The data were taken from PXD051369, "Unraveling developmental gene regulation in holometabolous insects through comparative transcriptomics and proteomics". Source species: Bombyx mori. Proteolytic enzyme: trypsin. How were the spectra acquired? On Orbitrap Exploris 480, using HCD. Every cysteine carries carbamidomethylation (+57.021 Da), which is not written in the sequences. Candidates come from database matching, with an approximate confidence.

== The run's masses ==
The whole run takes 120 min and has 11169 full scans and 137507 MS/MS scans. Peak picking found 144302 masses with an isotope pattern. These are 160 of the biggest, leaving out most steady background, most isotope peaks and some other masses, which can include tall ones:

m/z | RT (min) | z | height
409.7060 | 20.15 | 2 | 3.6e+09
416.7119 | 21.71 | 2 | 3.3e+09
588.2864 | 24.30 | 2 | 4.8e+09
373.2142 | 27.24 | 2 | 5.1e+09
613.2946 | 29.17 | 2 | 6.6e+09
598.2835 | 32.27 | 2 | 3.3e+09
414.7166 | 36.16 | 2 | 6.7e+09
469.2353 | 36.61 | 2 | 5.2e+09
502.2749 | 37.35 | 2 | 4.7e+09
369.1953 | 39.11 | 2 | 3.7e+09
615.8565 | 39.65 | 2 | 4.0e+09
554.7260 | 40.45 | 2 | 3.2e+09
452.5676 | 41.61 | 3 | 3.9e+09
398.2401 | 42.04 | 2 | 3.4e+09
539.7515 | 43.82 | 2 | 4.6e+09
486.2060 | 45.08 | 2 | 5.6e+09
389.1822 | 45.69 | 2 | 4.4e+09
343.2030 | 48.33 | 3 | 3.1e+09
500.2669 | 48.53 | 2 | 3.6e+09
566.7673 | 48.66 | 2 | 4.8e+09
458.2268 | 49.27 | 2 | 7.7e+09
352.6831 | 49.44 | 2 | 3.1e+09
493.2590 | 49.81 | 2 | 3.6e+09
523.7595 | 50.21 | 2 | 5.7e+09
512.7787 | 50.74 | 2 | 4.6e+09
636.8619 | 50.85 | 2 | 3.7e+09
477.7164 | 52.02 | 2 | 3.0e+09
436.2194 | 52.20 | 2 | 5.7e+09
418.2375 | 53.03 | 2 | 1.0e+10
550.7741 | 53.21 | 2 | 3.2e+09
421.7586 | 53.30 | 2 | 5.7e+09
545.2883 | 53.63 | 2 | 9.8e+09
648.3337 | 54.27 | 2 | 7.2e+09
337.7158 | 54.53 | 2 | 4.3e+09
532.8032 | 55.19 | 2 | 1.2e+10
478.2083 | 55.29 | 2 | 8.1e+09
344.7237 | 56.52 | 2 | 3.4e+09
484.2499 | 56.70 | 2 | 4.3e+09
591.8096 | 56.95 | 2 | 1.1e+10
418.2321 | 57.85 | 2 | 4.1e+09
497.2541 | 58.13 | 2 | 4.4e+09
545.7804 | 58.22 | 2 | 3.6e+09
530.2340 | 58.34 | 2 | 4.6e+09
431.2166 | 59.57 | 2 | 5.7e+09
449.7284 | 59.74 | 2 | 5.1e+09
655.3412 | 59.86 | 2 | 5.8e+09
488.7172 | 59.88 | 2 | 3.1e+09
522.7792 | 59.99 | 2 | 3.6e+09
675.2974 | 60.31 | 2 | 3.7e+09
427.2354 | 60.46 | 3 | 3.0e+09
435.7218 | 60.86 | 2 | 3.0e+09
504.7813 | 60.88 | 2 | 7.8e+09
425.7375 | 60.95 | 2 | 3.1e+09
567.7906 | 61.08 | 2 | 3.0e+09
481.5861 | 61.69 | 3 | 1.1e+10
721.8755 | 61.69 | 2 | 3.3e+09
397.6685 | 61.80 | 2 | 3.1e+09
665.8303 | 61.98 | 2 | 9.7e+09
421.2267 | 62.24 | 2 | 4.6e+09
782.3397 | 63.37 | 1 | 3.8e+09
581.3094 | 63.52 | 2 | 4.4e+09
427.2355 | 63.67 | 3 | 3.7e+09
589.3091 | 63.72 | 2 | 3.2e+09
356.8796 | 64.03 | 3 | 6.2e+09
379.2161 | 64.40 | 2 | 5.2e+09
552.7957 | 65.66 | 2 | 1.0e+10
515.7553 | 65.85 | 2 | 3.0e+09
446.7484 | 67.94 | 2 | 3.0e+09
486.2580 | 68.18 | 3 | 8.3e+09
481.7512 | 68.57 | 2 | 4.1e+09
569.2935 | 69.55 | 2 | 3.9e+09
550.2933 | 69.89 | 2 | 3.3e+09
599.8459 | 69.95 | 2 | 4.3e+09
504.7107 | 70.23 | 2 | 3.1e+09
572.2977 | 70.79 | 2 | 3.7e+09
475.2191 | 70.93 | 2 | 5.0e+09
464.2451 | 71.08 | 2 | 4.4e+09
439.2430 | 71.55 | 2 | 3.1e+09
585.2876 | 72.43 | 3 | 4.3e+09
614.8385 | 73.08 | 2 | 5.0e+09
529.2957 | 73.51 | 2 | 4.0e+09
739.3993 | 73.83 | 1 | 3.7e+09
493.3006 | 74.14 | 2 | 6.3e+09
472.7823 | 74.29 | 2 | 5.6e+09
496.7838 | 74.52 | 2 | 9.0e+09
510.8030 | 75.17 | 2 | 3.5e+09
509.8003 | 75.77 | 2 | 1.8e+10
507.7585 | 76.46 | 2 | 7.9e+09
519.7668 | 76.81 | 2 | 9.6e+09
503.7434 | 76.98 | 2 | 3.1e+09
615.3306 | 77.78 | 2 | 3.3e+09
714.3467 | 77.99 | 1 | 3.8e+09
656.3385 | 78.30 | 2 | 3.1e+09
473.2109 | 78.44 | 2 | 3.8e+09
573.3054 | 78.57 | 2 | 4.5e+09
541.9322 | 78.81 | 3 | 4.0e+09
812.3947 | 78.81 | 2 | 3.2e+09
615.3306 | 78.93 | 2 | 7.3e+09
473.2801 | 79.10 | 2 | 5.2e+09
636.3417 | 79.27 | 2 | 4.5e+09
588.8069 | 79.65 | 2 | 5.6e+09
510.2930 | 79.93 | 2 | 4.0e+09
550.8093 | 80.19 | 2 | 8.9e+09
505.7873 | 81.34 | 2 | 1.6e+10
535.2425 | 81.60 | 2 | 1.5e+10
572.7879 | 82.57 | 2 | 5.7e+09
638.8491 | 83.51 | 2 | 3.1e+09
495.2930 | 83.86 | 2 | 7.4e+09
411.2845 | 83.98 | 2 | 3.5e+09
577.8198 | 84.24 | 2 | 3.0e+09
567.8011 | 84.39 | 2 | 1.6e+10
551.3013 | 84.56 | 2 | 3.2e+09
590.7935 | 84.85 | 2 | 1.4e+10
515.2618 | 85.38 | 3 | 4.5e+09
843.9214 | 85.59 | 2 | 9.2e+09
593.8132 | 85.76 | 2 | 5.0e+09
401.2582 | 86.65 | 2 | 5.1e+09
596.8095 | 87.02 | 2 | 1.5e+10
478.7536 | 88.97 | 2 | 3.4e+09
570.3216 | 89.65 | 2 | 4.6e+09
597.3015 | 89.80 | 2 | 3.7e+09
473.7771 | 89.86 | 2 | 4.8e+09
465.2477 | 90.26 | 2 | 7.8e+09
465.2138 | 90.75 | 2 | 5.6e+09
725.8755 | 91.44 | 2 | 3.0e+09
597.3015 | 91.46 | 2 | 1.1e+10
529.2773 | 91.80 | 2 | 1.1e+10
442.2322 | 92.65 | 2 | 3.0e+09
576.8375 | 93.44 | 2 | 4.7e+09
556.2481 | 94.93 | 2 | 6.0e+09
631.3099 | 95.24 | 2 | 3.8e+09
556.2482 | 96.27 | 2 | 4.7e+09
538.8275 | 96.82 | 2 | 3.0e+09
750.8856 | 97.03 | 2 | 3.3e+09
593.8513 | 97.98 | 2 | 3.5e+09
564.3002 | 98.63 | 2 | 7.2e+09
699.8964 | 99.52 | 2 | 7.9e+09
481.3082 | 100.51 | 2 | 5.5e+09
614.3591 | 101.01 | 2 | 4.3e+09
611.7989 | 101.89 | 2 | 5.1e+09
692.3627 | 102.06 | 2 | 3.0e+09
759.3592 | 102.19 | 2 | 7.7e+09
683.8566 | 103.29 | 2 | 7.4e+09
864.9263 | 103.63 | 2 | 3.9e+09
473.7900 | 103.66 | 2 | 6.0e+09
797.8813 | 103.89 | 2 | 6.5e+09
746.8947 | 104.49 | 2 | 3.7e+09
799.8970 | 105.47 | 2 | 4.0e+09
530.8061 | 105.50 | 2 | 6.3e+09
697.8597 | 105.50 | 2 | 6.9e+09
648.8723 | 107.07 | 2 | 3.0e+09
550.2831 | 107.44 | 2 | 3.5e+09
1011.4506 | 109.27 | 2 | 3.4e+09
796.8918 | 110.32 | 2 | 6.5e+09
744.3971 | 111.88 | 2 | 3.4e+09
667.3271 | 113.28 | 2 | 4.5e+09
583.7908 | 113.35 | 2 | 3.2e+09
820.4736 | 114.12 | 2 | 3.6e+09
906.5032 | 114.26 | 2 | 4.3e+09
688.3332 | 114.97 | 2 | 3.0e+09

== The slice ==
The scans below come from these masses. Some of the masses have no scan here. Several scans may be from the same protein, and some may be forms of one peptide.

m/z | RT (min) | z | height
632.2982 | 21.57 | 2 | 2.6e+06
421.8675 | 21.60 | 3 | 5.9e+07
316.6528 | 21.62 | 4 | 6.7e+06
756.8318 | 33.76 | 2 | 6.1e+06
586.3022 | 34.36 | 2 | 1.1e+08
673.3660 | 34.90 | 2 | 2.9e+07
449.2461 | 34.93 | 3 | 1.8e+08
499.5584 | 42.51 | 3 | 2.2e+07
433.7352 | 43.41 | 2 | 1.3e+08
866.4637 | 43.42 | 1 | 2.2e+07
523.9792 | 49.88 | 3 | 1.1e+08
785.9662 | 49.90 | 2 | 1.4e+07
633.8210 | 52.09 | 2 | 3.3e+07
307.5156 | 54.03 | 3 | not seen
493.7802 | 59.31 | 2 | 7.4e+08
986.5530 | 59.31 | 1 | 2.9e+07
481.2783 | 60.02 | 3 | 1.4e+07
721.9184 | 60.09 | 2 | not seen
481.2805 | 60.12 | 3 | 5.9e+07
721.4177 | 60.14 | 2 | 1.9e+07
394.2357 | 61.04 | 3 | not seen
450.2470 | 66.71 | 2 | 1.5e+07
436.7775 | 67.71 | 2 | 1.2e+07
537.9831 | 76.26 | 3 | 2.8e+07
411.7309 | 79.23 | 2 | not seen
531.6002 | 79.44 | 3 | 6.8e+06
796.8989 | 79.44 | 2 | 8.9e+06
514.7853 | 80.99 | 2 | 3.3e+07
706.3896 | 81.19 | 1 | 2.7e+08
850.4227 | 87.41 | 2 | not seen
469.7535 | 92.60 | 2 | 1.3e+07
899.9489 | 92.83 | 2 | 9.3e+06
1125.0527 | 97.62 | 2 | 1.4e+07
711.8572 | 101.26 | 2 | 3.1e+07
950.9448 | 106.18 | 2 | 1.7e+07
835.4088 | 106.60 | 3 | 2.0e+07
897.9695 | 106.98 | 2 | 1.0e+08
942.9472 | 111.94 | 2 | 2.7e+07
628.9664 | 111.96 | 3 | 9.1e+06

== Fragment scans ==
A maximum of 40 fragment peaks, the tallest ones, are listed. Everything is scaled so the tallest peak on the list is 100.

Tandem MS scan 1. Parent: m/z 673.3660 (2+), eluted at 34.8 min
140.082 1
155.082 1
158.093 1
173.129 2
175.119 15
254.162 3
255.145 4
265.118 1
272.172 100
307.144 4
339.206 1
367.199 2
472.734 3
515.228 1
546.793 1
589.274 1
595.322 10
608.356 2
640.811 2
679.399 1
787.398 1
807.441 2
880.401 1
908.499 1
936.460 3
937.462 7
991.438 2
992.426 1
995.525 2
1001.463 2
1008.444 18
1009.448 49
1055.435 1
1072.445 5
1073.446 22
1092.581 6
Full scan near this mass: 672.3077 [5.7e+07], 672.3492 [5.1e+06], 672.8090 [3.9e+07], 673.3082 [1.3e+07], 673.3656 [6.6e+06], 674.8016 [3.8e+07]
Possible identities:
  VGPPSTGAAPAGHVK	0.90
Source protein: Rab1 protein (rabB, O16143)
Peak assignments:
m/z 367.199: y8-NH3²⁺
m/z 546.793: y12²⁺
m/z 595.322: y13²⁺
m/z 608.356: y6
m/z 679.399: y7
m/z 807.441: y9
m/z 908.499: y10
m/z 995.525: y11
m/z 1092.581: y12

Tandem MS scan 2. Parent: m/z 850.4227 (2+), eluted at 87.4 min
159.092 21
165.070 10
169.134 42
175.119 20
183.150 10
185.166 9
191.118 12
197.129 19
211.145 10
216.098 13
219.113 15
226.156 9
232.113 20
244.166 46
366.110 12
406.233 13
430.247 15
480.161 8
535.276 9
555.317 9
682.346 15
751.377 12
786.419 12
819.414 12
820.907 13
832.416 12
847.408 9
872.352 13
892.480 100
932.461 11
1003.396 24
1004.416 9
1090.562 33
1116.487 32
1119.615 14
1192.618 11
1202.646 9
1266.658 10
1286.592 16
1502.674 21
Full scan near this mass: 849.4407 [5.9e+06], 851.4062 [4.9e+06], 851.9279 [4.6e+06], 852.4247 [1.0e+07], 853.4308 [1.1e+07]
Possible identities:
  FASQM(+15.99)NIPLFETSAK	0.99
Source protein: a variant or close relative of Rab1 protein (rabB, O16143)
Peak assignments:
m/z 191.118: a2
m/z 219.113: b2
m/z 406.233: y4
m/z 535.276: y5
m/z 682.346: y6
m/z 892.480: y8
m/z 1119.615: y10
m/z 1202.646: y11-CH4SO
m/z 1266.658: y11

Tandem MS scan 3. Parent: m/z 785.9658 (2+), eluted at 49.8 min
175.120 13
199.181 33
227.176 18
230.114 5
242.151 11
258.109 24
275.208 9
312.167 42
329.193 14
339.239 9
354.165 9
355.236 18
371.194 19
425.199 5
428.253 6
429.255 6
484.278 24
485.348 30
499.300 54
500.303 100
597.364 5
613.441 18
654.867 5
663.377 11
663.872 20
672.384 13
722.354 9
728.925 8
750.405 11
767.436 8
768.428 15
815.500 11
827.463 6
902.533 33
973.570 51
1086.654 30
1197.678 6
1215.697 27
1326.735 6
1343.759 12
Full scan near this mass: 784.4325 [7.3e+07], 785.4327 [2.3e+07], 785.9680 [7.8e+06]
Possible identities:
  LLQELASSDKPLKK via the M+1 peak	0.99
Source protein: Transaldolase (Q1HPK3)
Peak assignments:
m/z 199.181: a2
m/z 227.176: b2
m/z 230.114: int QE-CO
m/z 242.151: int LQ
m/z 258.109: int QE
m/z 275.208: y2
m/z 339.239: int KPL
m/z 355.236: b3
m/z 371.194: int LQE
m/z 484.278: b4
m/z 485.348: y4
m/z 597.364: b5
m/z 613.441: y5
m/z 663.377: y12-H2O²⁺
m/z 663.872: y12-NH3²⁺
m/z 672.384: y12²⁺
m/z 728.925: y13²⁺
m/z 815.500: y7
m/z 902.533: y8
m/z 973.570: y9
m/z 1086.654: y10
m/z 1197.678: y11-H2O
m/z 1215.697: y11
m/z 1326.735: y12-NH3
m/z 1343.759: y12

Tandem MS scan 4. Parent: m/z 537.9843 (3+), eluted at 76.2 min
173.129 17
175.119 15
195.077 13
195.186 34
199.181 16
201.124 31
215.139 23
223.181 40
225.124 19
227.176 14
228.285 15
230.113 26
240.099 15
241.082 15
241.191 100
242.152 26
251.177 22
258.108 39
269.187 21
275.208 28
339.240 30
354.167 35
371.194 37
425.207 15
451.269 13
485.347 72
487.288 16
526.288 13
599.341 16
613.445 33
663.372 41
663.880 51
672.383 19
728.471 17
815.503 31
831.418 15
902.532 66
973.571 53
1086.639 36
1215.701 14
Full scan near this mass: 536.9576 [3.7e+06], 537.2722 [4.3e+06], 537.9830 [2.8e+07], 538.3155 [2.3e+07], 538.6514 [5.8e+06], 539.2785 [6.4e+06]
Possible identities:
  (+42.01)-LLQELASSDKPLKK	0.75
Source protein: Transaldolase (Q1HPK3), if the peptide is right
Peak assignments:
m/z 230.113: int QE-CO
m/z 240.099: int QE-H2O
m/z 241.191: a2
m/z 242.152: int LQ
m/z 251.177: b2-H2O
m/z 258.108: int QE
m/z 269.187: b2
m/z 275.208: y2
m/z 339.240: int KPL
m/z 371.194: int LQE
m/z 485.347: y4
m/z 487.288: y9²⁺
m/z 526.288: b4
m/z 599.341: y11-H2O²⁺
m/z 613.445: y5
m/z 663.372: y12-H2O²⁺
m/z 672.383: y12²⁺
m/z 728.471: y6
m/z 815.503: y7
m/z 902.532: y8
m/z 973.571: y9
m/z 1215.701: y11

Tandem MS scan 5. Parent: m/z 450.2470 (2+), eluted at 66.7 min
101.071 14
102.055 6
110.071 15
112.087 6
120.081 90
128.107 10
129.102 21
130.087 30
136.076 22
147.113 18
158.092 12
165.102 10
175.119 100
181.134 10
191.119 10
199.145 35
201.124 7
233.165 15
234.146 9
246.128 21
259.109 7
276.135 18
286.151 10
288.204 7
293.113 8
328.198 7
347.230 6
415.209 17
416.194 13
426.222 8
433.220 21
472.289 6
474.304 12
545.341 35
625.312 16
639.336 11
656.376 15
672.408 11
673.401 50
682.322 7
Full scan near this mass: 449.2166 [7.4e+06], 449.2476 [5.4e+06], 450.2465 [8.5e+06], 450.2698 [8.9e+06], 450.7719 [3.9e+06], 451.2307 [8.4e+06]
Possible identities:
  FLYEISK	0.98
Source protein: Disheveled-associated activator of morphogenesis 1 (A0A8R2C760)
Peak assignments:
m/z 102.055: immonium E
m/z 120.081: immonium F
m/z 129.102: y1-H2O
m/z 130.087: y1-NH3
m/z 136.076: immonium Y
m/z 147.113: y1
m/z 233.165: a2
m/z 234.146: y2
m/z 347.230: y3
m/z 639.336: y5

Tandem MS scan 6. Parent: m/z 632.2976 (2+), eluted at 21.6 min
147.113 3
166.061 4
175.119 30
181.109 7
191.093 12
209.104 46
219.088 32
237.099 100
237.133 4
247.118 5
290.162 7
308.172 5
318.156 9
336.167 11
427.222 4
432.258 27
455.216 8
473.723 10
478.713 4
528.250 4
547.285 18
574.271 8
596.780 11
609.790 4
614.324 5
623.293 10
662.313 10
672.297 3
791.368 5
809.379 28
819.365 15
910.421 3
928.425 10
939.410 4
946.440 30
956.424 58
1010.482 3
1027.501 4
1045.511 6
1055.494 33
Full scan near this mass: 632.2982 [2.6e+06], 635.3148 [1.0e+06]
Possible identities:
  GVCREDSRER	0.90
Source protein: Disheveled-associated activator of morphogenesis 1 (A0A8R2C760)
Peak assignments:
m/z 175.119: y1
m/z 455.216: b4-H2O
m/z 547.285: y4
m/z 623.293: precursor-H2O²⁺
m/z 662.313: y5
m/z 791.368: y6

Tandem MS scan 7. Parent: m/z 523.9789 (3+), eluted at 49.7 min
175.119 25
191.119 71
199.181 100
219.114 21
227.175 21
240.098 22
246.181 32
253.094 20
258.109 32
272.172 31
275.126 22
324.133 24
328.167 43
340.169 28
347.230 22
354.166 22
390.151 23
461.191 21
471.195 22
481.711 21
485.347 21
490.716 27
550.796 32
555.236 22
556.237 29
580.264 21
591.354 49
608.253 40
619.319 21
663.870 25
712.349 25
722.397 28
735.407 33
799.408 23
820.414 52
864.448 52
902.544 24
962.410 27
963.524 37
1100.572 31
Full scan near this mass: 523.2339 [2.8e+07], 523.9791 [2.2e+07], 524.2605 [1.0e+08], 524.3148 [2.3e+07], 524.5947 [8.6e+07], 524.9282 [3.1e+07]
Possible identities:
  LLQELASSDKPLKK	0.60
Source protein: Transaldolase (Q1HPK3), if the peptide is right
Peak assignments:
m/z 199.181: a2
m/z 227.175: b2
m/z 485.347: y4
m/z 663.870: y12-NH3²⁺
m/z 902.544: y8
Another precursor seems to contribute: FADHHVEGSPFTVK (3+, m/z 524.26): b2 219.114, y2 246.181, y3 347.230, b4 471.195, y5 591.354, b5 608.253, y7 735.407, y8 864.448, y10 1100.572

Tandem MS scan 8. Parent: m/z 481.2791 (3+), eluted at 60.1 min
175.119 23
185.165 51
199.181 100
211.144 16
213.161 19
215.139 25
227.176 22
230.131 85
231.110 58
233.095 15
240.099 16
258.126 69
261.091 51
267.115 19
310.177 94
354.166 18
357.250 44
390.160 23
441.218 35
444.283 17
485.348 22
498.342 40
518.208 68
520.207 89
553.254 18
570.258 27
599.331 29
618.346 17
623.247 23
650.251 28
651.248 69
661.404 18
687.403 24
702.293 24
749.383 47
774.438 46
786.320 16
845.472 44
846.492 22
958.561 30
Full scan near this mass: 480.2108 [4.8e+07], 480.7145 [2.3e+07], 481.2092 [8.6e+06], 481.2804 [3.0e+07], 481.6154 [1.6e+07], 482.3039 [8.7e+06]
Possible identities:
  LLQELASSDKPLK	0.99
Source protein: Transaldolase (Q1HPK3)
Peak assignments:
m/z 199.181: a2
m/z 227.176: b2
m/z 357.250: y3
m/z 485.348: y4
m/z 599.331: y11-H2O²⁺
m/z 687.403: y6
m/z 774.438: y7
m/z 845.472: y8
m/z 958.561: y9

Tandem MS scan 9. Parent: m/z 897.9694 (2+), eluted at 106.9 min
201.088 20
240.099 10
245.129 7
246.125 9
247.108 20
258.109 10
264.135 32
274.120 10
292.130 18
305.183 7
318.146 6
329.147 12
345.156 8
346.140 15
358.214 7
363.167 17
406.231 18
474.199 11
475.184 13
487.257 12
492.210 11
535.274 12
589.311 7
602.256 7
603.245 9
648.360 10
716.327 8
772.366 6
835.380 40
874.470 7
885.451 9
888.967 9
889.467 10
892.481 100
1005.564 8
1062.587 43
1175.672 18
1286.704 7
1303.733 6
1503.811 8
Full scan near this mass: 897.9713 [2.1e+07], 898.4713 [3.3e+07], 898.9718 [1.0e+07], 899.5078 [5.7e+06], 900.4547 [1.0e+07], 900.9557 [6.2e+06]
Possible identities:
  QYAEQLGIPFLETSAK	0.99
Source protein: Rab1 protein (rabB, O16143)
Peak assignments:
m/z 201.088: int AE
m/z 240.099: int EQ-H2O
m/z 245.129: int PF
m/z 258.109: int EQ
m/z 264.135: a2
m/z 274.120: b2-H2O
m/z 292.130: b2
m/z 305.183: y3
m/z 329.147: int AEQ
m/z 345.156: b3-H2O
m/z 346.140: b3-NH3
m/z 358.214: int IPF
m/z 363.167: b3
m/z 406.231: y4
m/z 474.199: b4-H2O
m/z 475.184: b4-NH3
m/z 487.257: int PFLE
m/z 492.210: b4
m/z 535.274: y5
m/z 602.256: b5-H2O
m/z 603.245: b5-NH3
m/z 648.360: y6
m/z 716.327: b6-NH3
m/z 772.366: b7-H2O
m/z 874.470: y8-H2O
m/z 885.451: b8-H2O
m/z 888.967: precursor-H2O²⁺
m/z 889.467: precursor-H2O²⁺ iso1
m/z 892.481: y8
m/z 1005.564: y9
m/z 1062.587: y10
m/z 1175.672: y11
m/z 1286.704: y12-NH3
m/z 1303.733: y12
m/z 1503.811: y14

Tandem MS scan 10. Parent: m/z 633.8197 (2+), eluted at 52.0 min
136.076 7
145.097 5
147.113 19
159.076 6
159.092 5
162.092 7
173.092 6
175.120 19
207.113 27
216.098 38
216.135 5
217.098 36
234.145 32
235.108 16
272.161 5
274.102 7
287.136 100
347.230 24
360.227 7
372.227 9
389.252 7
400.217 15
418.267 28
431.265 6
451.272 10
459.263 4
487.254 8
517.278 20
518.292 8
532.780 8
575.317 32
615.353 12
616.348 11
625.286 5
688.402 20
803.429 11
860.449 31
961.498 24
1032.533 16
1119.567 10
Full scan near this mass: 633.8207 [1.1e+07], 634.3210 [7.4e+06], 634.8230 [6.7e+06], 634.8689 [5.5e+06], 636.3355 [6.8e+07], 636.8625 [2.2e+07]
Possible identities:
  FSATGDIGSANVK	0.99
Source protein: Proliferating cell nuclear antigen (PCNA, O01377)
Peak assignments:
m/z 147.113: y1
m/z 207.113: a2
m/z 216.098: int GSA
m/z 217.098: b2-H2O
m/z 235.108: b2
m/z 274.102: int TGD
m/z 360.227: y3
m/z 431.265: y4
m/z 518.292: y5
m/z 575.317: y6
m/z 688.402: y7
m/z 803.429: y8
m/z 860.449: y9
m/z 961.498: y10
m/z 1032.533: y11
m/z 1119.567: y12

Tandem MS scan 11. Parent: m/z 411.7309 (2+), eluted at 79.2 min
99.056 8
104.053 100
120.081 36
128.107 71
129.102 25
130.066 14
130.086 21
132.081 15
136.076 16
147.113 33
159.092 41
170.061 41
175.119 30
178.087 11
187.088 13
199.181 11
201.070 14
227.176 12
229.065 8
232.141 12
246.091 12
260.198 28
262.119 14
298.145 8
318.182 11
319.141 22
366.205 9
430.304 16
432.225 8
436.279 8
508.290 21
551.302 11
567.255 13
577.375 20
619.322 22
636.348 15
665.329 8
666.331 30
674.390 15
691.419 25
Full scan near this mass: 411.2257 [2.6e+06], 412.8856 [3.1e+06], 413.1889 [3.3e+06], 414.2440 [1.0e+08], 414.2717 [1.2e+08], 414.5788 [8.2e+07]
Possible identities:
  MNFGILK	0.99
Source protein: Mitochondrial dicarboxylate carrier (101736528, A0A8R2R424)
Peak assignments:
m/z 104.053: immonium M
m/z 120.081: immonium F
m/z 129.102: y1-H2O
m/z 130.086: y1-NH3
m/z 147.113: y1
m/z 229.065: b2-NH3
m/z 246.091: b2
m/z 260.198: y2
m/z 318.182: int FGI
m/z 319.141: int NFG
m/z 430.304: y4
m/z 432.225: int NFGI
m/z 577.375: y5
m/z 674.390: y6-NH3
m/z 691.419: y6

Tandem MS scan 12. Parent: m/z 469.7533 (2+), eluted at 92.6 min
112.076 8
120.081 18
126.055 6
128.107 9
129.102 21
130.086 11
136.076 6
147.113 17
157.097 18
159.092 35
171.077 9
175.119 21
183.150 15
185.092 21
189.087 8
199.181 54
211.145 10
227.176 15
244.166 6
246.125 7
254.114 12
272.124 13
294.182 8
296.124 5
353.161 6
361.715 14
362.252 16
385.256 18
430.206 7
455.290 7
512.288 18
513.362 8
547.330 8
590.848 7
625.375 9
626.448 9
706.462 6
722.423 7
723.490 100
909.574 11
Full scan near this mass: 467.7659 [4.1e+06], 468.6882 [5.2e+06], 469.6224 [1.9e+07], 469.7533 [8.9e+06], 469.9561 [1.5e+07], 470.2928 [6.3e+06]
Possible identities:
  ESPLAFFK	0.99
Source protein: Mitochondrial dicarboxylate carrier (101736528, A0A8R2R424)
Peak assignments:
m/z 120.081: immonium F
m/z 129.102: y1-H2O
m/z 130.086: y1-NH3
m/z 147.113: y1
m/z 189.087: a2
m/z 294.182: y2
m/z 296.124: b3-H2O
m/z 361.715: y6²⁺
m/z 512.288: y4
m/z 625.375: y5
m/z 722.423: y6

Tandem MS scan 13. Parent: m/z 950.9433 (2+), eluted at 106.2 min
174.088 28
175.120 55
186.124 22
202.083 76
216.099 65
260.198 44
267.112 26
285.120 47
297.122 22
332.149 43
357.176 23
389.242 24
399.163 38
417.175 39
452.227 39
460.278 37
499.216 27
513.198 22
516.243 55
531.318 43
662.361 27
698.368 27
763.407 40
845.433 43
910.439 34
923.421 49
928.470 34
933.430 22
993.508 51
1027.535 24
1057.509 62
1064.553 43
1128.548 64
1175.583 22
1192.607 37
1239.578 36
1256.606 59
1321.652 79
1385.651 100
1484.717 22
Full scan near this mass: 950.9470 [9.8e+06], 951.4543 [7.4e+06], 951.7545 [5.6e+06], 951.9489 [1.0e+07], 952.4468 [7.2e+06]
Possible identities:
  NSTNVEQAFM(+15.99)TMAAEIK	0.99
Source protein: Rab1 protein (rabB, O16143)
Peak assignments:
m/z 174.088: a2
m/z 202.083: b2
m/z 216.099: int TN
m/z 260.198: y2
m/z 285.120: b3-H2O
m/z 357.176: int VEQ
m/z 389.242: y3
m/z 399.163: b4-H2O
m/z 417.175: b4
m/z 460.278: y4
m/z 499.216: b5-NH3
m/z 516.243: b5
m/z 531.318: y5
m/z 662.361: y6
m/z 763.407: y7
m/z 910.439: y8
m/z 993.508: y9-CH4SO
m/z 1057.509: y9
m/z 1064.553: y10-CH4SO
m/z 1128.548: y10
m/z 1192.607: y11-CH4SO
m/z 1239.578: y11-NH3
m/z 1256.606: y11
m/z 1321.652: y12-CH4SO
m/z 1385.651: y12
m/z 1484.717: y13

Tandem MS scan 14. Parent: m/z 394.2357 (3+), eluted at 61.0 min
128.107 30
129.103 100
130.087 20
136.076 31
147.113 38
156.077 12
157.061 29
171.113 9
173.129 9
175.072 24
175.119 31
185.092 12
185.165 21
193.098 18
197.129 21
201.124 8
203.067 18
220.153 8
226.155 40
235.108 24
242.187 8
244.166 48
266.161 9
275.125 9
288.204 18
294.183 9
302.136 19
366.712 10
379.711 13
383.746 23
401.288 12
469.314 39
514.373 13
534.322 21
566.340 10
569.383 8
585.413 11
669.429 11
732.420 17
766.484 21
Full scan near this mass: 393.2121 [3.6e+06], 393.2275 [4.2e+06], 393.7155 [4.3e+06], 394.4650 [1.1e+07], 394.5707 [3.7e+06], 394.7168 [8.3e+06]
Possible identities:
  SDVIPSIPKPK	0.99
Source protein: Arf-GAP domain-containing protein (101740777, A0A8R2ASQ8)
Peak assignments:
m/z 129.103: y1-H2O
m/z 130.087: y1-NH3
m/z 147.113: y1
m/z 175.072: a2
m/z 203.067: b2
m/z 226.155: y2-H2O
m/z 244.166: y2
m/z 302.136: b3
m/z 383.746: y7²⁺
m/z 469.314: y4
m/z 669.429: y6
m/z 766.484: y7

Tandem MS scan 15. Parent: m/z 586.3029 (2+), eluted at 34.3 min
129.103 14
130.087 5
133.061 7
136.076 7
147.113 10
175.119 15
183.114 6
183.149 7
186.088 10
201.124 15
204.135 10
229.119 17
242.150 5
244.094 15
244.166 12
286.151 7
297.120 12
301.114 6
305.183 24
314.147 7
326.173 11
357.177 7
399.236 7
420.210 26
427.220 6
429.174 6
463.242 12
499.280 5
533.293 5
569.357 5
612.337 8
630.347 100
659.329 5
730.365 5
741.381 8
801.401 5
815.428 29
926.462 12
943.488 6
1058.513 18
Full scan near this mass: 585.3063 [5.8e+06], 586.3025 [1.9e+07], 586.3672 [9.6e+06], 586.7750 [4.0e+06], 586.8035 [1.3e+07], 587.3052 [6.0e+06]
Possible identities:
  IDQGQPIDTGK	0.99
Source protein: Rab1 protein (rabB, O16143)
Peak assignments:
m/z 129.103: y1-H2O
m/z 130.087: y1-NH3
m/z 147.113: y1
m/z 186.088: int QG
m/z 201.124: a2
m/z 204.135: y2
m/z 229.119: b2
m/z 244.094: int DQ
m/z 301.114: int DQG
m/z 305.183: y3
m/z 314.147: int QGQ
m/z 326.173: int PID
m/z 357.177: b3
m/z 420.210: y4
m/z 427.220: int PIDT
m/z 429.174: int DQGQ
m/z 463.242: y9-H2O²⁺
m/z 533.293: y5
m/z 612.337: y6-H2O
m/z 630.347: y6
m/z 741.381: y7-NH3
m/z 815.428: y8
m/z 926.462: y9-NH3
m/z 943.488: y9
m/z 1058.513: y10

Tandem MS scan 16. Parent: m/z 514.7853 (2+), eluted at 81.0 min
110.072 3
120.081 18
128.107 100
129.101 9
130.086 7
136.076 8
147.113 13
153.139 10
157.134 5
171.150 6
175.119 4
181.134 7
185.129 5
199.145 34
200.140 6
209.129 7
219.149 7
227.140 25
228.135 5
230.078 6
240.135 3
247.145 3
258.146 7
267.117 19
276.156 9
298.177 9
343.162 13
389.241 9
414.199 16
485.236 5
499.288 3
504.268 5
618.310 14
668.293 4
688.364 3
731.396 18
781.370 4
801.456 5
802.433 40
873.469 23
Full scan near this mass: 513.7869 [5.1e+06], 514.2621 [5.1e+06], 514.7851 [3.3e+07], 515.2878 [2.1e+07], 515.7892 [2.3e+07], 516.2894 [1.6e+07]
Possible identities:
  (+42.01)-LAALNDIEK	0.80
Source protein: Transaldolase (Q1HPK3), if the peptide is right
Peak assignments:
m/z 128.107: a1
m/z 129.101: y1-H2O
m/z 130.086: y1-NH3
m/z 147.113: y1
m/z 157.134: int AL-CO
m/z 185.129: int AL
m/z 199.145: a2
m/z 200.140: int LN-CO
m/z 209.129: b2-H2O
m/z 227.140: b2
m/z 228.135: int LN
m/z 230.078: int ND
m/z 258.146: y2-H2O
m/z 276.156: y2
m/z 298.177: b3
m/z 343.162: int LND
m/z 389.241: y3
m/z 414.199: int ALND
m/z 504.268: y4
m/z 618.310: y5
m/z 731.396: y6
m/z 802.433: y7
m/z 873.469: y8

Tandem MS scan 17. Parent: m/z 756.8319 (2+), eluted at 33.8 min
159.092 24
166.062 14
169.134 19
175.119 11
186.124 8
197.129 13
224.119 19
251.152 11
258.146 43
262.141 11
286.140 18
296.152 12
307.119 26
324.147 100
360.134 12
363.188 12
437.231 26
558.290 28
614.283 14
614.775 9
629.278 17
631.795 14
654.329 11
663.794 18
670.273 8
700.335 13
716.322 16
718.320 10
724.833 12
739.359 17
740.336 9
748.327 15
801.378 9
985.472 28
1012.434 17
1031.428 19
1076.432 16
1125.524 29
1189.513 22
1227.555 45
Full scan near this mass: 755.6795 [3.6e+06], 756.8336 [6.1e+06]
Possible identities:
  WHLNEDHM(+15.99)ATDK	0.99
Source protein: Transaldolase (Q1HPK3)
Peak assignments:
m/z 159.092: immonium W
m/z 262.141: y2
m/z 296.152: a2
m/z 324.147: b2
m/z 363.188: y3
m/z 437.231: b3
m/z 631.795: y11-CH4SO²⁺
m/z 663.794: y11²⁺
m/z 718.320: y6
m/z 724.833: precursor-CH4SO²⁺
m/z 748.327: precursor-NH3²⁺
m/z 1012.434: y9-CH4SO
m/z 1076.432: y9
m/z 1125.524: y10-CH4SO
m/z 1189.513: y10

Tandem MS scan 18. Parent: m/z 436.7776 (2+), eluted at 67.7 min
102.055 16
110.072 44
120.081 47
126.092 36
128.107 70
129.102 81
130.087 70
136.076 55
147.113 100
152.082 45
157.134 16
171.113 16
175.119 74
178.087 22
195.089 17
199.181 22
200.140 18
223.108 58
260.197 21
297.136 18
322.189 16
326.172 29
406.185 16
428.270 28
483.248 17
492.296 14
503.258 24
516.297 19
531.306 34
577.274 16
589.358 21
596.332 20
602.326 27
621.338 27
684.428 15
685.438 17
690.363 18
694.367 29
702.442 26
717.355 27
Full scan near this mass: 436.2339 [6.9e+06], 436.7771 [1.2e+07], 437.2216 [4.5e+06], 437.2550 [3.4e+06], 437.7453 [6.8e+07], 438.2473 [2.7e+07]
Possible identities:
  (+42.01)-KLESLIK	0.80
  (+42.01)-KLESLLK	0.10
The I/L forms fit the peaks equally well.
Source protein: Transaldolase (Q1HPK3)
Peak assignments (best match):
m/z 102.055: immonium E
m/z 129.102: y1-H2O
m/z 130.087: y1-NH3
m/z 147.113: y1
m/z 171.113: b1
m/z 260.197: y2
m/z 483.248: b4-NH3
m/z 589.358: y5
m/z 596.332: b5-NH3
m/z 684.428: y6-H2O
m/z 702.442: y6

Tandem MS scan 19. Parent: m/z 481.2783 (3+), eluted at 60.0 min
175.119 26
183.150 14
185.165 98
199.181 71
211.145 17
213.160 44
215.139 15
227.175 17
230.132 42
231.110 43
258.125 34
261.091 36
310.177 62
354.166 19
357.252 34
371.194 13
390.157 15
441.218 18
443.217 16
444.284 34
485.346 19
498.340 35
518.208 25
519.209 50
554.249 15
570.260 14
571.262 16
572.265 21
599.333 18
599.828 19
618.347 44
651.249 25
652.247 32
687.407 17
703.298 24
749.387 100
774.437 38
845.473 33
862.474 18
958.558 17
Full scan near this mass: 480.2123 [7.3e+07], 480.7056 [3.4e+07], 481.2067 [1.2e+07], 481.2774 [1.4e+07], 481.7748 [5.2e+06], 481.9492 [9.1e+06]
The same precursor as scan 8 and at about the same time. The peaks in common include that scan's b2, y3, y4, y6, y7, y8 and y9.
Possible identities:
  LLQELASSDKPLK	0.90
Source protein: Transaldolase (Q1HPK3)
Peak assignments:
m/z 199.181: a2
m/z 227.175: b2
m/z 357.252: y3
m/z 371.194: int LQE
m/z 485.346: y4
m/z 599.333: y11-H2O²⁺
m/z 599.828: y11-NH3²⁺
m/z 687.407: y6
m/z 774.437: y7
m/z 845.473: y8
m/z 958.558: y9
Another precursor seems to contribute: VLMSSPLSK (2+, m/z 481.27): b2 213.160, y4 444.284, y6 618.347, y7 749.387, y8 862.474

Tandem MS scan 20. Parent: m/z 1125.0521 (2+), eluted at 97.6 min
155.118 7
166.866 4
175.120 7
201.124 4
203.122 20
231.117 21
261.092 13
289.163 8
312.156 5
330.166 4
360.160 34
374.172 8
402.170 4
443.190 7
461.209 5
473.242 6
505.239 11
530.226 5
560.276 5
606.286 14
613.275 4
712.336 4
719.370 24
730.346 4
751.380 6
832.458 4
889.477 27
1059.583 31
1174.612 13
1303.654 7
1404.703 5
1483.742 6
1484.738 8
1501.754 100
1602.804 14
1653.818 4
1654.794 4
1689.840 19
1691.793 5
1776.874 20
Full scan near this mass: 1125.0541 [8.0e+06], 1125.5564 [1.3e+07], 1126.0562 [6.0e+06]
Possible identities: unassigned

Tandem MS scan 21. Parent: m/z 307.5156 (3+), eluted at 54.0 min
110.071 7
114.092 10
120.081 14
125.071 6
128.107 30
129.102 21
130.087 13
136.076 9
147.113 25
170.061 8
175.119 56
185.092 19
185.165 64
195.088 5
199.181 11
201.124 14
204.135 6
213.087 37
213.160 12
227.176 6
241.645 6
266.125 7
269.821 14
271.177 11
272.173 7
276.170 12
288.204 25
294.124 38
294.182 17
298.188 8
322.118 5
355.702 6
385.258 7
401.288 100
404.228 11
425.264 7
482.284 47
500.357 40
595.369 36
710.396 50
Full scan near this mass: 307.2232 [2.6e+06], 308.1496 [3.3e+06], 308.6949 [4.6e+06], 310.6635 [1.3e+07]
Possible identities:
  IPDIGHIR	0.99
Source protein: Proliferating cell nuclear antigen (PCNA, O01377)
Peak assignments:
m/z 110.071: immonium H
m/z 175.119: y1
m/z 241.645: y4²⁺
m/z 269.821: y7³⁺
m/z 271.177: y2-NH3
m/z 288.204: y2
m/z 298.188: y5²⁺
m/z 355.702: y6²⁺
m/z 404.228: y7²⁺
m/z 425.264: y3
m/z 482.284: y4
m/z 595.369: y5
m/z 710.396: y6

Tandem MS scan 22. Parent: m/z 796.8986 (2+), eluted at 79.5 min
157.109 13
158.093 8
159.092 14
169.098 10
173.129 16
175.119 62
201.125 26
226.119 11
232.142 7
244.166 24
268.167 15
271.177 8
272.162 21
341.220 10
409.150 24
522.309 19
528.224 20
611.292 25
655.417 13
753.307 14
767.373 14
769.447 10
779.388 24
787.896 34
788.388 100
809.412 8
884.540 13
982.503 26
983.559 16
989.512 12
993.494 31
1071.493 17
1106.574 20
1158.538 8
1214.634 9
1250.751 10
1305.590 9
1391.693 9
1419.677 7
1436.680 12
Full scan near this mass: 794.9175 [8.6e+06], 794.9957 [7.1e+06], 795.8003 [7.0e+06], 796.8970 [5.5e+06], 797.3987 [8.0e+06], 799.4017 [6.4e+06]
Possible identities:
  RPQNDMSLESFIR	0.99
Source protein: Arf-GAP domain-containing protein (101740777, A0A8R2ASQ8)
Peak assignments:
m/z 157.109: y1-H2O
m/z 158.093: y1-NH3
m/z 173.129: int SL-CO
m/z 175.119: y1
m/z 201.125: int SL
m/z 226.119: int PQ
m/z 271.177: y2-NH3
m/z 522.309: y4
m/z 611.292: b5
m/z 787.896: precursor-H2O²⁺
m/z 788.388: precursor-NH3²⁺
m/z 982.503: y8
m/z 1071.493: b9
m/z 1158.538: b10
m/z 1305.590: b11
m/z 1419.677: y12-NH3
m/z 1436.680: y12

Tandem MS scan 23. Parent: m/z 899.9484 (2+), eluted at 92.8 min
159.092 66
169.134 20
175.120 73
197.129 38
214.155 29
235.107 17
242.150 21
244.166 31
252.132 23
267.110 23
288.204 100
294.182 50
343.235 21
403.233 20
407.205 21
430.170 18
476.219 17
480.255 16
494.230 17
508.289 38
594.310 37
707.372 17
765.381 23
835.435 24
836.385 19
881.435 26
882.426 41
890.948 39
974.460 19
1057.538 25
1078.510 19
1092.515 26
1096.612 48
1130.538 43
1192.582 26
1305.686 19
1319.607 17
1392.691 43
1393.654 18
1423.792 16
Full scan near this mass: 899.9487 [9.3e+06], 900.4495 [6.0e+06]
Possible identities:
  QLADQLGVEFYETSAK	0.40
  YSGVSVRLTCEDGTVR	0.10
More than one sequence is compatible with the scan.
Source protein: a variant or close relative of Rab1 protein (rabB, O16143), if the peptide is right
Peak assignments (best match):
m/z 214.155: a2
m/z 242.150: b2
m/z 890.948: precursor-H2O²⁺
m/z 974.460: y8
m/z 1130.538: y10
m/z 1393.654: b12

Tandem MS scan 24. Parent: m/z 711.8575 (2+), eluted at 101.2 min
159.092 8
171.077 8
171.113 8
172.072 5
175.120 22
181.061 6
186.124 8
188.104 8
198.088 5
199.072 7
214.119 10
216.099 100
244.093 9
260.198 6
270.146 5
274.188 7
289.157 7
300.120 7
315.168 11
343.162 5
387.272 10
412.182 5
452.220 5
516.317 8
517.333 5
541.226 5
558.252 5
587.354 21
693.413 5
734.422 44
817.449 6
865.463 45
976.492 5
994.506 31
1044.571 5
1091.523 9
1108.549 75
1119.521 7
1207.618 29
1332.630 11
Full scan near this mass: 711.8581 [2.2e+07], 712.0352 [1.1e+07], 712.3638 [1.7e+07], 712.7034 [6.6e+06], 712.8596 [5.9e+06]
Possible identities:
  TNVNEMFAEIVR	0.99
Source protein: small monomeric GTPase (Q2F5M0)
Peak assignments:
m/z 175.120: y1
m/z 186.124: int NV-CO
m/z 188.104: a2
m/z 198.088: b2-H2O
m/z 199.072: b2-NH3
m/z 214.119: int NV
m/z 216.099: b2
m/z 244.093: int NE
m/z 274.188: y2
m/z 315.168: b3
m/z 343.162: int VNE
m/z 387.272: y3
m/z 412.182: b4-NH3
m/z 516.317: y4
m/z 541.226: b5-NH3
m/z 558.252: b5
m/z 587.354: y5
m/z 734.422: y6
m/z 865.463: y7
m/z 976.492: y8-H2O
m/z 994.506: y8
m/z 1091.523: y9-NH3
m/z 1108.549: y9
m/z 1207.618: y10

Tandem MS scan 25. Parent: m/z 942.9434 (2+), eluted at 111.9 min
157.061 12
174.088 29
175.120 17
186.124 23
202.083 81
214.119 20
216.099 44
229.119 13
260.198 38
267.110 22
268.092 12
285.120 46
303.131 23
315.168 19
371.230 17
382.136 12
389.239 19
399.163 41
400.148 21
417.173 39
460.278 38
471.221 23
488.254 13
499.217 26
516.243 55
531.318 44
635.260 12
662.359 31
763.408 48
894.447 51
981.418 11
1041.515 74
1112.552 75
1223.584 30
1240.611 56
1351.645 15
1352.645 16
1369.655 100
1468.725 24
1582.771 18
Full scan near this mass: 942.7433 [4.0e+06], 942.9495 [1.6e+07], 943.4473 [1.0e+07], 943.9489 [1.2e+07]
Relative to scan 13, the neutral mass is about 16.00 Da lighter. The peaks in common include scan 13's b4, b5, y2, y3, y4, y5, y6 and y7. Shifted by that mass: scan 13's y8 to 894.447, y9 to 1041.515, y10 to 1112.552, y11 to 1240.611, y12 to 1369.655.
Possible identities:
  NSTNVEQAFMTMAAEIK	0.99
Source protein: Rab1 protein (rabB, O16143)
Peak assignments:
m/z 174.088: a2
m/z 186.124: int NV-CO
m/z 202.083: b2
m/z 214.119: int NV
m/z 216.099: int TN
m/z 229.119: int VE
m/z 260.198: y2
m/z 285.120: b3-H2O
m/z 303.131: b3
m/z 315.168: int TNV
m/z 371.230: y3-H2O
m/z 389.239: y3
m/z 399.163: b4-H2O
m/z 400.148: b4-NH3
m/z 417.173: b4
m/z 460.278: y4
m/z 471.221: int NVEQ
m/z 499.217: b5-NH3
m/z 516.243: b5
m/z 531.318: y5
m/z 662.359: y6
m/z 763.408: y7
m/z 894.447: y8
m/z 1041.515: y9
m/z 1112.552: y10
m/z 1223.584: y11-NH3
m/z 1240.611: y11
m/z 1351.645: y12-H2O
m/z 1352.645: y12-H2O iso1
m/z 1369.655: y12
m/z 1468.725: y13
m/z 1582.771: y14

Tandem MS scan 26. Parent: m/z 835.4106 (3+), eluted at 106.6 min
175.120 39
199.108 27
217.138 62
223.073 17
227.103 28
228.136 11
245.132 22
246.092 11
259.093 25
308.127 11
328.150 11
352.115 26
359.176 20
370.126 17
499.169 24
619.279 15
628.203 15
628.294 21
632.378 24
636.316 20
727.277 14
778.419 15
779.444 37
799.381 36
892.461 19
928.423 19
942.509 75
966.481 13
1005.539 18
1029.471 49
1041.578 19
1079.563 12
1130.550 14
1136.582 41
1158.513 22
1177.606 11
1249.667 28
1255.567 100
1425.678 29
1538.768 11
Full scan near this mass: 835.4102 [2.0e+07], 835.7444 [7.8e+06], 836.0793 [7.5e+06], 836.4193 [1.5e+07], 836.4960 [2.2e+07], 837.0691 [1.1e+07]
Possible identities:
  LMNLDLEHLGIPETEYSCTIR	0.99
Source protein: Proliferating cell nuclear antigen (PCNA, O01377)
Peak assignments:
m/z 175.120: y1
m/z 199.108: int PE-CO
m/z 217.138: a2
m/z 227.103: int PE
m/z 228.136: int NL
m/z 245.132: b2
m/z 246.092: int MN
m/z 328.150: int PET
m/z 359.176: b3
m/z 636.316: y5
m/z 799.381: y6
m/z 928.423: y7
m/z 966.481: b8
m/z 1029.471: y8
m/z 1079.563: b9
m/z 1130.550: y19²⁺
m/z 1136.582: b10
m/z 1158.513: y9
m/z 1249.667: b11
m/z 1255.567: y10
m/z 1425.678: y12
m/z 1538.768: y13

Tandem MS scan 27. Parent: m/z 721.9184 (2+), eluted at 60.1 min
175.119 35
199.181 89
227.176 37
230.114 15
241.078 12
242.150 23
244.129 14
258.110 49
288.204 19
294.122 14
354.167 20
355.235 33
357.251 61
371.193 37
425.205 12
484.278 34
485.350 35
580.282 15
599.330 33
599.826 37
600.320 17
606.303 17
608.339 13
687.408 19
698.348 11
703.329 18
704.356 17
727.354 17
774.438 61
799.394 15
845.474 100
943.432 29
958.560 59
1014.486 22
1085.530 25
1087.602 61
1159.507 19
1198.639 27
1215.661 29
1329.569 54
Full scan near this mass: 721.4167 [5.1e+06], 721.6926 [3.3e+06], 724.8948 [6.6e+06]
Possible identities:
  LLQELASSDKPLK via the M+1 peak	0.99
Source protein: Transaldolase (Q1HPK3)
Peak assignments:
m/z 199.181: a2
m/z 227.176: b2
m/z 230.114: int QE-CO
m/z 242.150: int LQ
m/z 244.129: int DK
m/z 258.110: int QE
m/z 355.235: b3
m/z 357.251: y3
m/z 371.193: int LQE
m/z 484.278: b4
m/z 485.350: y4
m/z 599.330: y11-H2O²⁺
m/z 599.826: y11-NH3²⁺
m/z 608.339: y11²⁺
m/z 687.408: y6
m/z 774.438: y7
m/z 845.474: y8
m/z 958.560: y9
m/z 1087.602: y10
m/z 1198.639: y11-NH3
m/z 1215.661: y11

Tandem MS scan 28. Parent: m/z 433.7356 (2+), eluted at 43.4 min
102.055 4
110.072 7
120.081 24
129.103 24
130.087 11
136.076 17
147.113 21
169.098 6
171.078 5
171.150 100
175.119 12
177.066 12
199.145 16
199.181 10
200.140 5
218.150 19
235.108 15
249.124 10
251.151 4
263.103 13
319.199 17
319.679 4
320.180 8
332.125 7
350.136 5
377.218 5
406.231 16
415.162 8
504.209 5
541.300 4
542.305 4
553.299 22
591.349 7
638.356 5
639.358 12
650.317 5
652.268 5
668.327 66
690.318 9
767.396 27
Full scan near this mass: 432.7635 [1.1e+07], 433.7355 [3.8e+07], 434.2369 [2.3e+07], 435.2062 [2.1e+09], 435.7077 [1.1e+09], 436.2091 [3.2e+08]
Possible identities:
  VVDFSTAK	0.99
Source protein: Rab1 protein (rabB, O16143)
Peak assignments:
m/z 120.081: immonium F
m/z 129.103: y1-H2O
m/z 130.087: y1-NH3
m/z 147.113: y1
m/z 171.150: a2
m/z 199.145: b2
m/z 200.140: y2-H2O
m/z 218.150: y2
m/z 235.108: int FS
m/z 263.103: int DF
m/z 319.199: y3
m/z 332.125: int DFS-H2O
m/z 350.136: int DFS
m/z 406.231: y4
m/z 553.299: y5
m/z 650.317: y6-H2O
m/z 668.327: y6
m/z 767.396: y7

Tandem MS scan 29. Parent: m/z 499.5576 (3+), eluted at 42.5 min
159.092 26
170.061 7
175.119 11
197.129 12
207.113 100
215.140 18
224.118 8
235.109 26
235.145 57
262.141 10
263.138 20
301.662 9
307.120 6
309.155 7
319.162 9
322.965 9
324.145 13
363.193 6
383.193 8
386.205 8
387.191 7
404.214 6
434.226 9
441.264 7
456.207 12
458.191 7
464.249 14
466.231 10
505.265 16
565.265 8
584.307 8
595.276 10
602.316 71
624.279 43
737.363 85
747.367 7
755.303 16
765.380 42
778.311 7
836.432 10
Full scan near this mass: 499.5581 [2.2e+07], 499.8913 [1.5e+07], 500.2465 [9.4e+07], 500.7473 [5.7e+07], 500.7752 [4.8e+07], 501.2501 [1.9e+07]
Relative to scan 17, this peptide measures about 16.00 Da lighter. Recurring here: scan 17's b2, y2 and y3.
Possible identities:
  WHLNEDHMATDK	0.90
Source protein: Transaldolase (Q1HPK3)
Peak assignments:
m/z 159.092: immonium W
m/z 262.141: y2
m/z 324.145: b2
m/z 363.193: y3
m/z 434.226: y4
m/z 458.191: b7-NH3²⁺
m/z 565.265: y5
m/z 778.311: b6-NH3

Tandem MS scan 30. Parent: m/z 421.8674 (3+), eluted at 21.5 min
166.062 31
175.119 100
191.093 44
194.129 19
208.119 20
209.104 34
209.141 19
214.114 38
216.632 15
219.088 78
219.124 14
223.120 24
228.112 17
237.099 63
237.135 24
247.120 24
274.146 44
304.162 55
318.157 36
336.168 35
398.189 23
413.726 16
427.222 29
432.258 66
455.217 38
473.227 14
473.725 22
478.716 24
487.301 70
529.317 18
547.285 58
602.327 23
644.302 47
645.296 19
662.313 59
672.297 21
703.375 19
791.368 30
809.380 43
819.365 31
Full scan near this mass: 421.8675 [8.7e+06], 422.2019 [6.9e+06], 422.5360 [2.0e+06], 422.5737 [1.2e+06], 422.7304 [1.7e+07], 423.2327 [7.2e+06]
The same neutral mass as scan 6, in a different charge state and at about the same time. The peaks in common include scan 6's y1, y4, y5 and y6.
Possible identities:
  GVCREDSRER	0.99
Source protein: Disheveled-associated activator of morphogenesis 1 (A0A8R2C760)
Peak assignments:
m/z 175.119: y1
m/z 228.112: b4-H2O²⁺
m/z 274.146: y4²⁺
m/z 304.162: y2
m/z 455.217: b4-H2O
m/z 473.227: b4
m/z 547.285: y4
m/z 644.302: y5-H2O
m/z 645.296: y5-NH3
m/z 662.313: y5
m/z 791.368: y6

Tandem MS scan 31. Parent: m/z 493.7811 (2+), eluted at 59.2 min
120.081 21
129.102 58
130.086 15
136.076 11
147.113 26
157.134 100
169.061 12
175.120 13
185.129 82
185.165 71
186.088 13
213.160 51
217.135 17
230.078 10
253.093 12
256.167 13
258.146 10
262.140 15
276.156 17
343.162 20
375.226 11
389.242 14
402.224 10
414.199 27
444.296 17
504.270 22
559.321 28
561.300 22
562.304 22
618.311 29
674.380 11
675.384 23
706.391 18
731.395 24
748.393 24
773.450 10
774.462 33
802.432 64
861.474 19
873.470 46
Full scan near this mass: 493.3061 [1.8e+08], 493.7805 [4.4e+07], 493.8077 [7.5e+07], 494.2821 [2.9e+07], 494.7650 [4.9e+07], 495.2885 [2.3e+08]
Possible identities:
  LAALNDIEK	0.99
Source protein: Transaldolase (Q1HPK3)
Peak assignments:
m/z 129.102: y1-H2O
m/z 130.086: y1-NH3
m/z 147.113: y1
m/z 157.134: a2
m/z 185.129: b2
m/z 230.078: int ND
m/z 256.167: b3
m/z 258.146: y2-H2O
m/z 276.156: y2
m/z 343.162: int LND
m/z 389.242: y3
m/z 414.199: int ALND
m/z 504.270: y4
m/z 618.311: y5
m/z 731.395: y6
m/z 802.432: y7
m/z 873.470: y8

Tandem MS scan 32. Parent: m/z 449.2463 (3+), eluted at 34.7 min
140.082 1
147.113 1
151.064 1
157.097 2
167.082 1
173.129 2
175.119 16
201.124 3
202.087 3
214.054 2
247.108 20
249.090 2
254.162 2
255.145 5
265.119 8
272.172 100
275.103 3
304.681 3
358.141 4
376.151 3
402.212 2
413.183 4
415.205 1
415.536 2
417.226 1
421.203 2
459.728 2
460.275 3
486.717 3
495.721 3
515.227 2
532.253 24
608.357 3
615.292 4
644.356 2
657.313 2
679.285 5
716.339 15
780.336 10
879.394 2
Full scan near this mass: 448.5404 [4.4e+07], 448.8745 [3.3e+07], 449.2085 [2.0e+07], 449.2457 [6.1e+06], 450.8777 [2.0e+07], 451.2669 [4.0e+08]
Possible identities:
  VGPPSTGAAPAGHVK	0.60
Source protein: Rab1 protein (rabB, O16143), if the peptide is right
Peak assignments:
m/z 147.113: y1
m/z 157.097: b2
m/z 304.681: y6²⁺
m/z 608.357: y6

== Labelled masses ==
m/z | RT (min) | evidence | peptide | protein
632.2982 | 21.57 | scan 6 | GVCREDSRER | Disheveled-associated activator of morphogenesis 1 (A0A8R2C760)
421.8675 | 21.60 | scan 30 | GVCREDSRER | Disheveled-associated activator of morphogenesis 1 (A0A8R2C760)
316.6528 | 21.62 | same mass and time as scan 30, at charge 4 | GVCREDSRER | Disheveled-associated activator of morphogenesis 1 (A0A8R2C760)
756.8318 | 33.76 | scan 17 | WHLNEDHM(+15.99)ATDK | Transaldolase (Q1HPK3)
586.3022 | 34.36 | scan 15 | IDQGQPIDTGK | rabB
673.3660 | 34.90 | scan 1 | VGPPSTGAAPAGHVK | rabB
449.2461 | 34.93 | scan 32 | VGPPSTGAAPAGHVK (uncertain) | rabB, if the peptide is right
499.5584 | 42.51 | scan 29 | WHLNEDHMATDK | Transaldolase (Q1HPK3)
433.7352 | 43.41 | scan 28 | VVDFSTAK | rabB
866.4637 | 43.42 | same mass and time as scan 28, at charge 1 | VVDFSTAK | rabB
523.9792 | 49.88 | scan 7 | LLQELASSDKPLKK (uncertain) | Transaldolase (Q1HPK3), if the peptide is right
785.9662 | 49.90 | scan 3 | LLQELASSDKPLKK via the M+1 peak | Transaldolase (Q1HPK3)
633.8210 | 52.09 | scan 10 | FSATGDIGSANVK | PCNA
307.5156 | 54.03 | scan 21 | IPDIGHIR | PCNA
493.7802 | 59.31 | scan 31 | LAALNDIEK | Transaldolase (Q1HPK3)
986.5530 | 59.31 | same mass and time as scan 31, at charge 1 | LAALNDIEK | Transaldolase (Q1HPK3)
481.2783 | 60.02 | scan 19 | LLQELASSDKPLK | Transaldolase (Q1HPK3)
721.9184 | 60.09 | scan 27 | LLQELASSDKPLK via the M+1 peak | Transaldolase (Q1HPK3)
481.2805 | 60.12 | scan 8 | LLQELASSDKPLK | Transaldolase (Q1HPK3)
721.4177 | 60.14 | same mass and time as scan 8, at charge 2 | LLQELASSDKPLK | Transaldolase (Q1HPK3)
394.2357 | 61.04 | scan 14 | SDVIPSIPKPK | Arf-GAP domain-containing protein (A0A8R2ASQ8)
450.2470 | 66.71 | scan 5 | FLYEISK | Disheveled-associated activator of morphogenesis 1 (A0A8R2C760)
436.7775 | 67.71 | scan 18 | (+42.01)-KLESLIK (I or L uncertain) | Transaldolase (Q1HPK3)
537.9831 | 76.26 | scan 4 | (+42.01)-LLQELASSDKPLKK (uncertain) | Transaldolase (Q1HPK3), if the peptide is right
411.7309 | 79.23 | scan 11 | MNFGILK | Mitochondrial dicarboxylate carrier (A0A8R2R424)
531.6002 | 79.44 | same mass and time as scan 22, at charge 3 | RPQNDMSLESFIR | Arf-GAP domain-containing protein (A0A8R2ASQ8)
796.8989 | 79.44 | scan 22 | RPQNDMSLESFIR | Arf-GAP domain-containing protein (A0A8R2ASQ8)
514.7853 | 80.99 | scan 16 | (+42.01)-LAALNDIEK (uncertain) | Transaldolase (Q1HPK3), if the peptide is right
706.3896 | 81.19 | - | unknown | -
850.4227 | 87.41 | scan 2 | FASQM(+15.99)NIPLFETSAK | a variant or close relative of rabB
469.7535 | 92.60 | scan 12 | ESPLAFFK | Mitochondrial dicarboxylate carrier (A0A8R2R424)
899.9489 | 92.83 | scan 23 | QLADQLGVEFYETSAK (only a guess) | a variant or close relative of rabB, if the peptide is right
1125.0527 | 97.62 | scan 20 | unknown | -
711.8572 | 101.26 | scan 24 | TNVNEMFAEIVR | small monomeric GTPase (Q2F5M0)
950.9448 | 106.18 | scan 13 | NSTNVEQAFM(+15.99)TMAAEIK | rabB
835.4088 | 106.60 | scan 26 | LMNLDLEHLGIPETEYSCTIR | PCNA
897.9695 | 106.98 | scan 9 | QYAEQLGIPFLETSAK | rabB
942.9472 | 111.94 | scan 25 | NSTNVEQAFMTMAAEIK | rabB
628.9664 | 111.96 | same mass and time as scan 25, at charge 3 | NSTNVEQAFMTMAAEIK | rabB

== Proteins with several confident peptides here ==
- Scans 1, 2, 9, 13, 15, 25 and 28: 6 peptides of Rab1 protein (rabB, O16143) or of its close relatives. Scans 23 and 32 may belong here too.
- Scans 3, 8, 17, 18, 19, 27, 29 and 31: 5 peptides of Transaldolase (Q1HPK3). These scans cover residues 258-271, 277-285, 295-306 and 320-326 of its 332 residues. Scans 4, 7 and 16 may belong here too.
- Scans 5, 6 and 30: 2 peptides of Disheveled-associated activator of morphogenesis 1 (A0A8R2C760). These scans cover residues 821-827 and 1159-1168 of its 1171 residues.
- Scans 10, 21 and 26: 3 peptides of Proliferating cell nuclear antigen (PCNA, O01377). These scans cover residues 118-138, 169-181 and 241-248 of its 260 residues.
- Scans 11 and 12: 2 peptides of Mitochondrial dicarboxylate carrier (101736528, A0A8R2R424). These scans cover residues 248-255 and 280-286 of its 289 residues.
- Scans 14 and 22: 2 peptides of Arf-GAP domain-containing protein (101740777, A0A8R2ASQ8). These scans cover residues 108-120 and 181-191 of its 390 residues.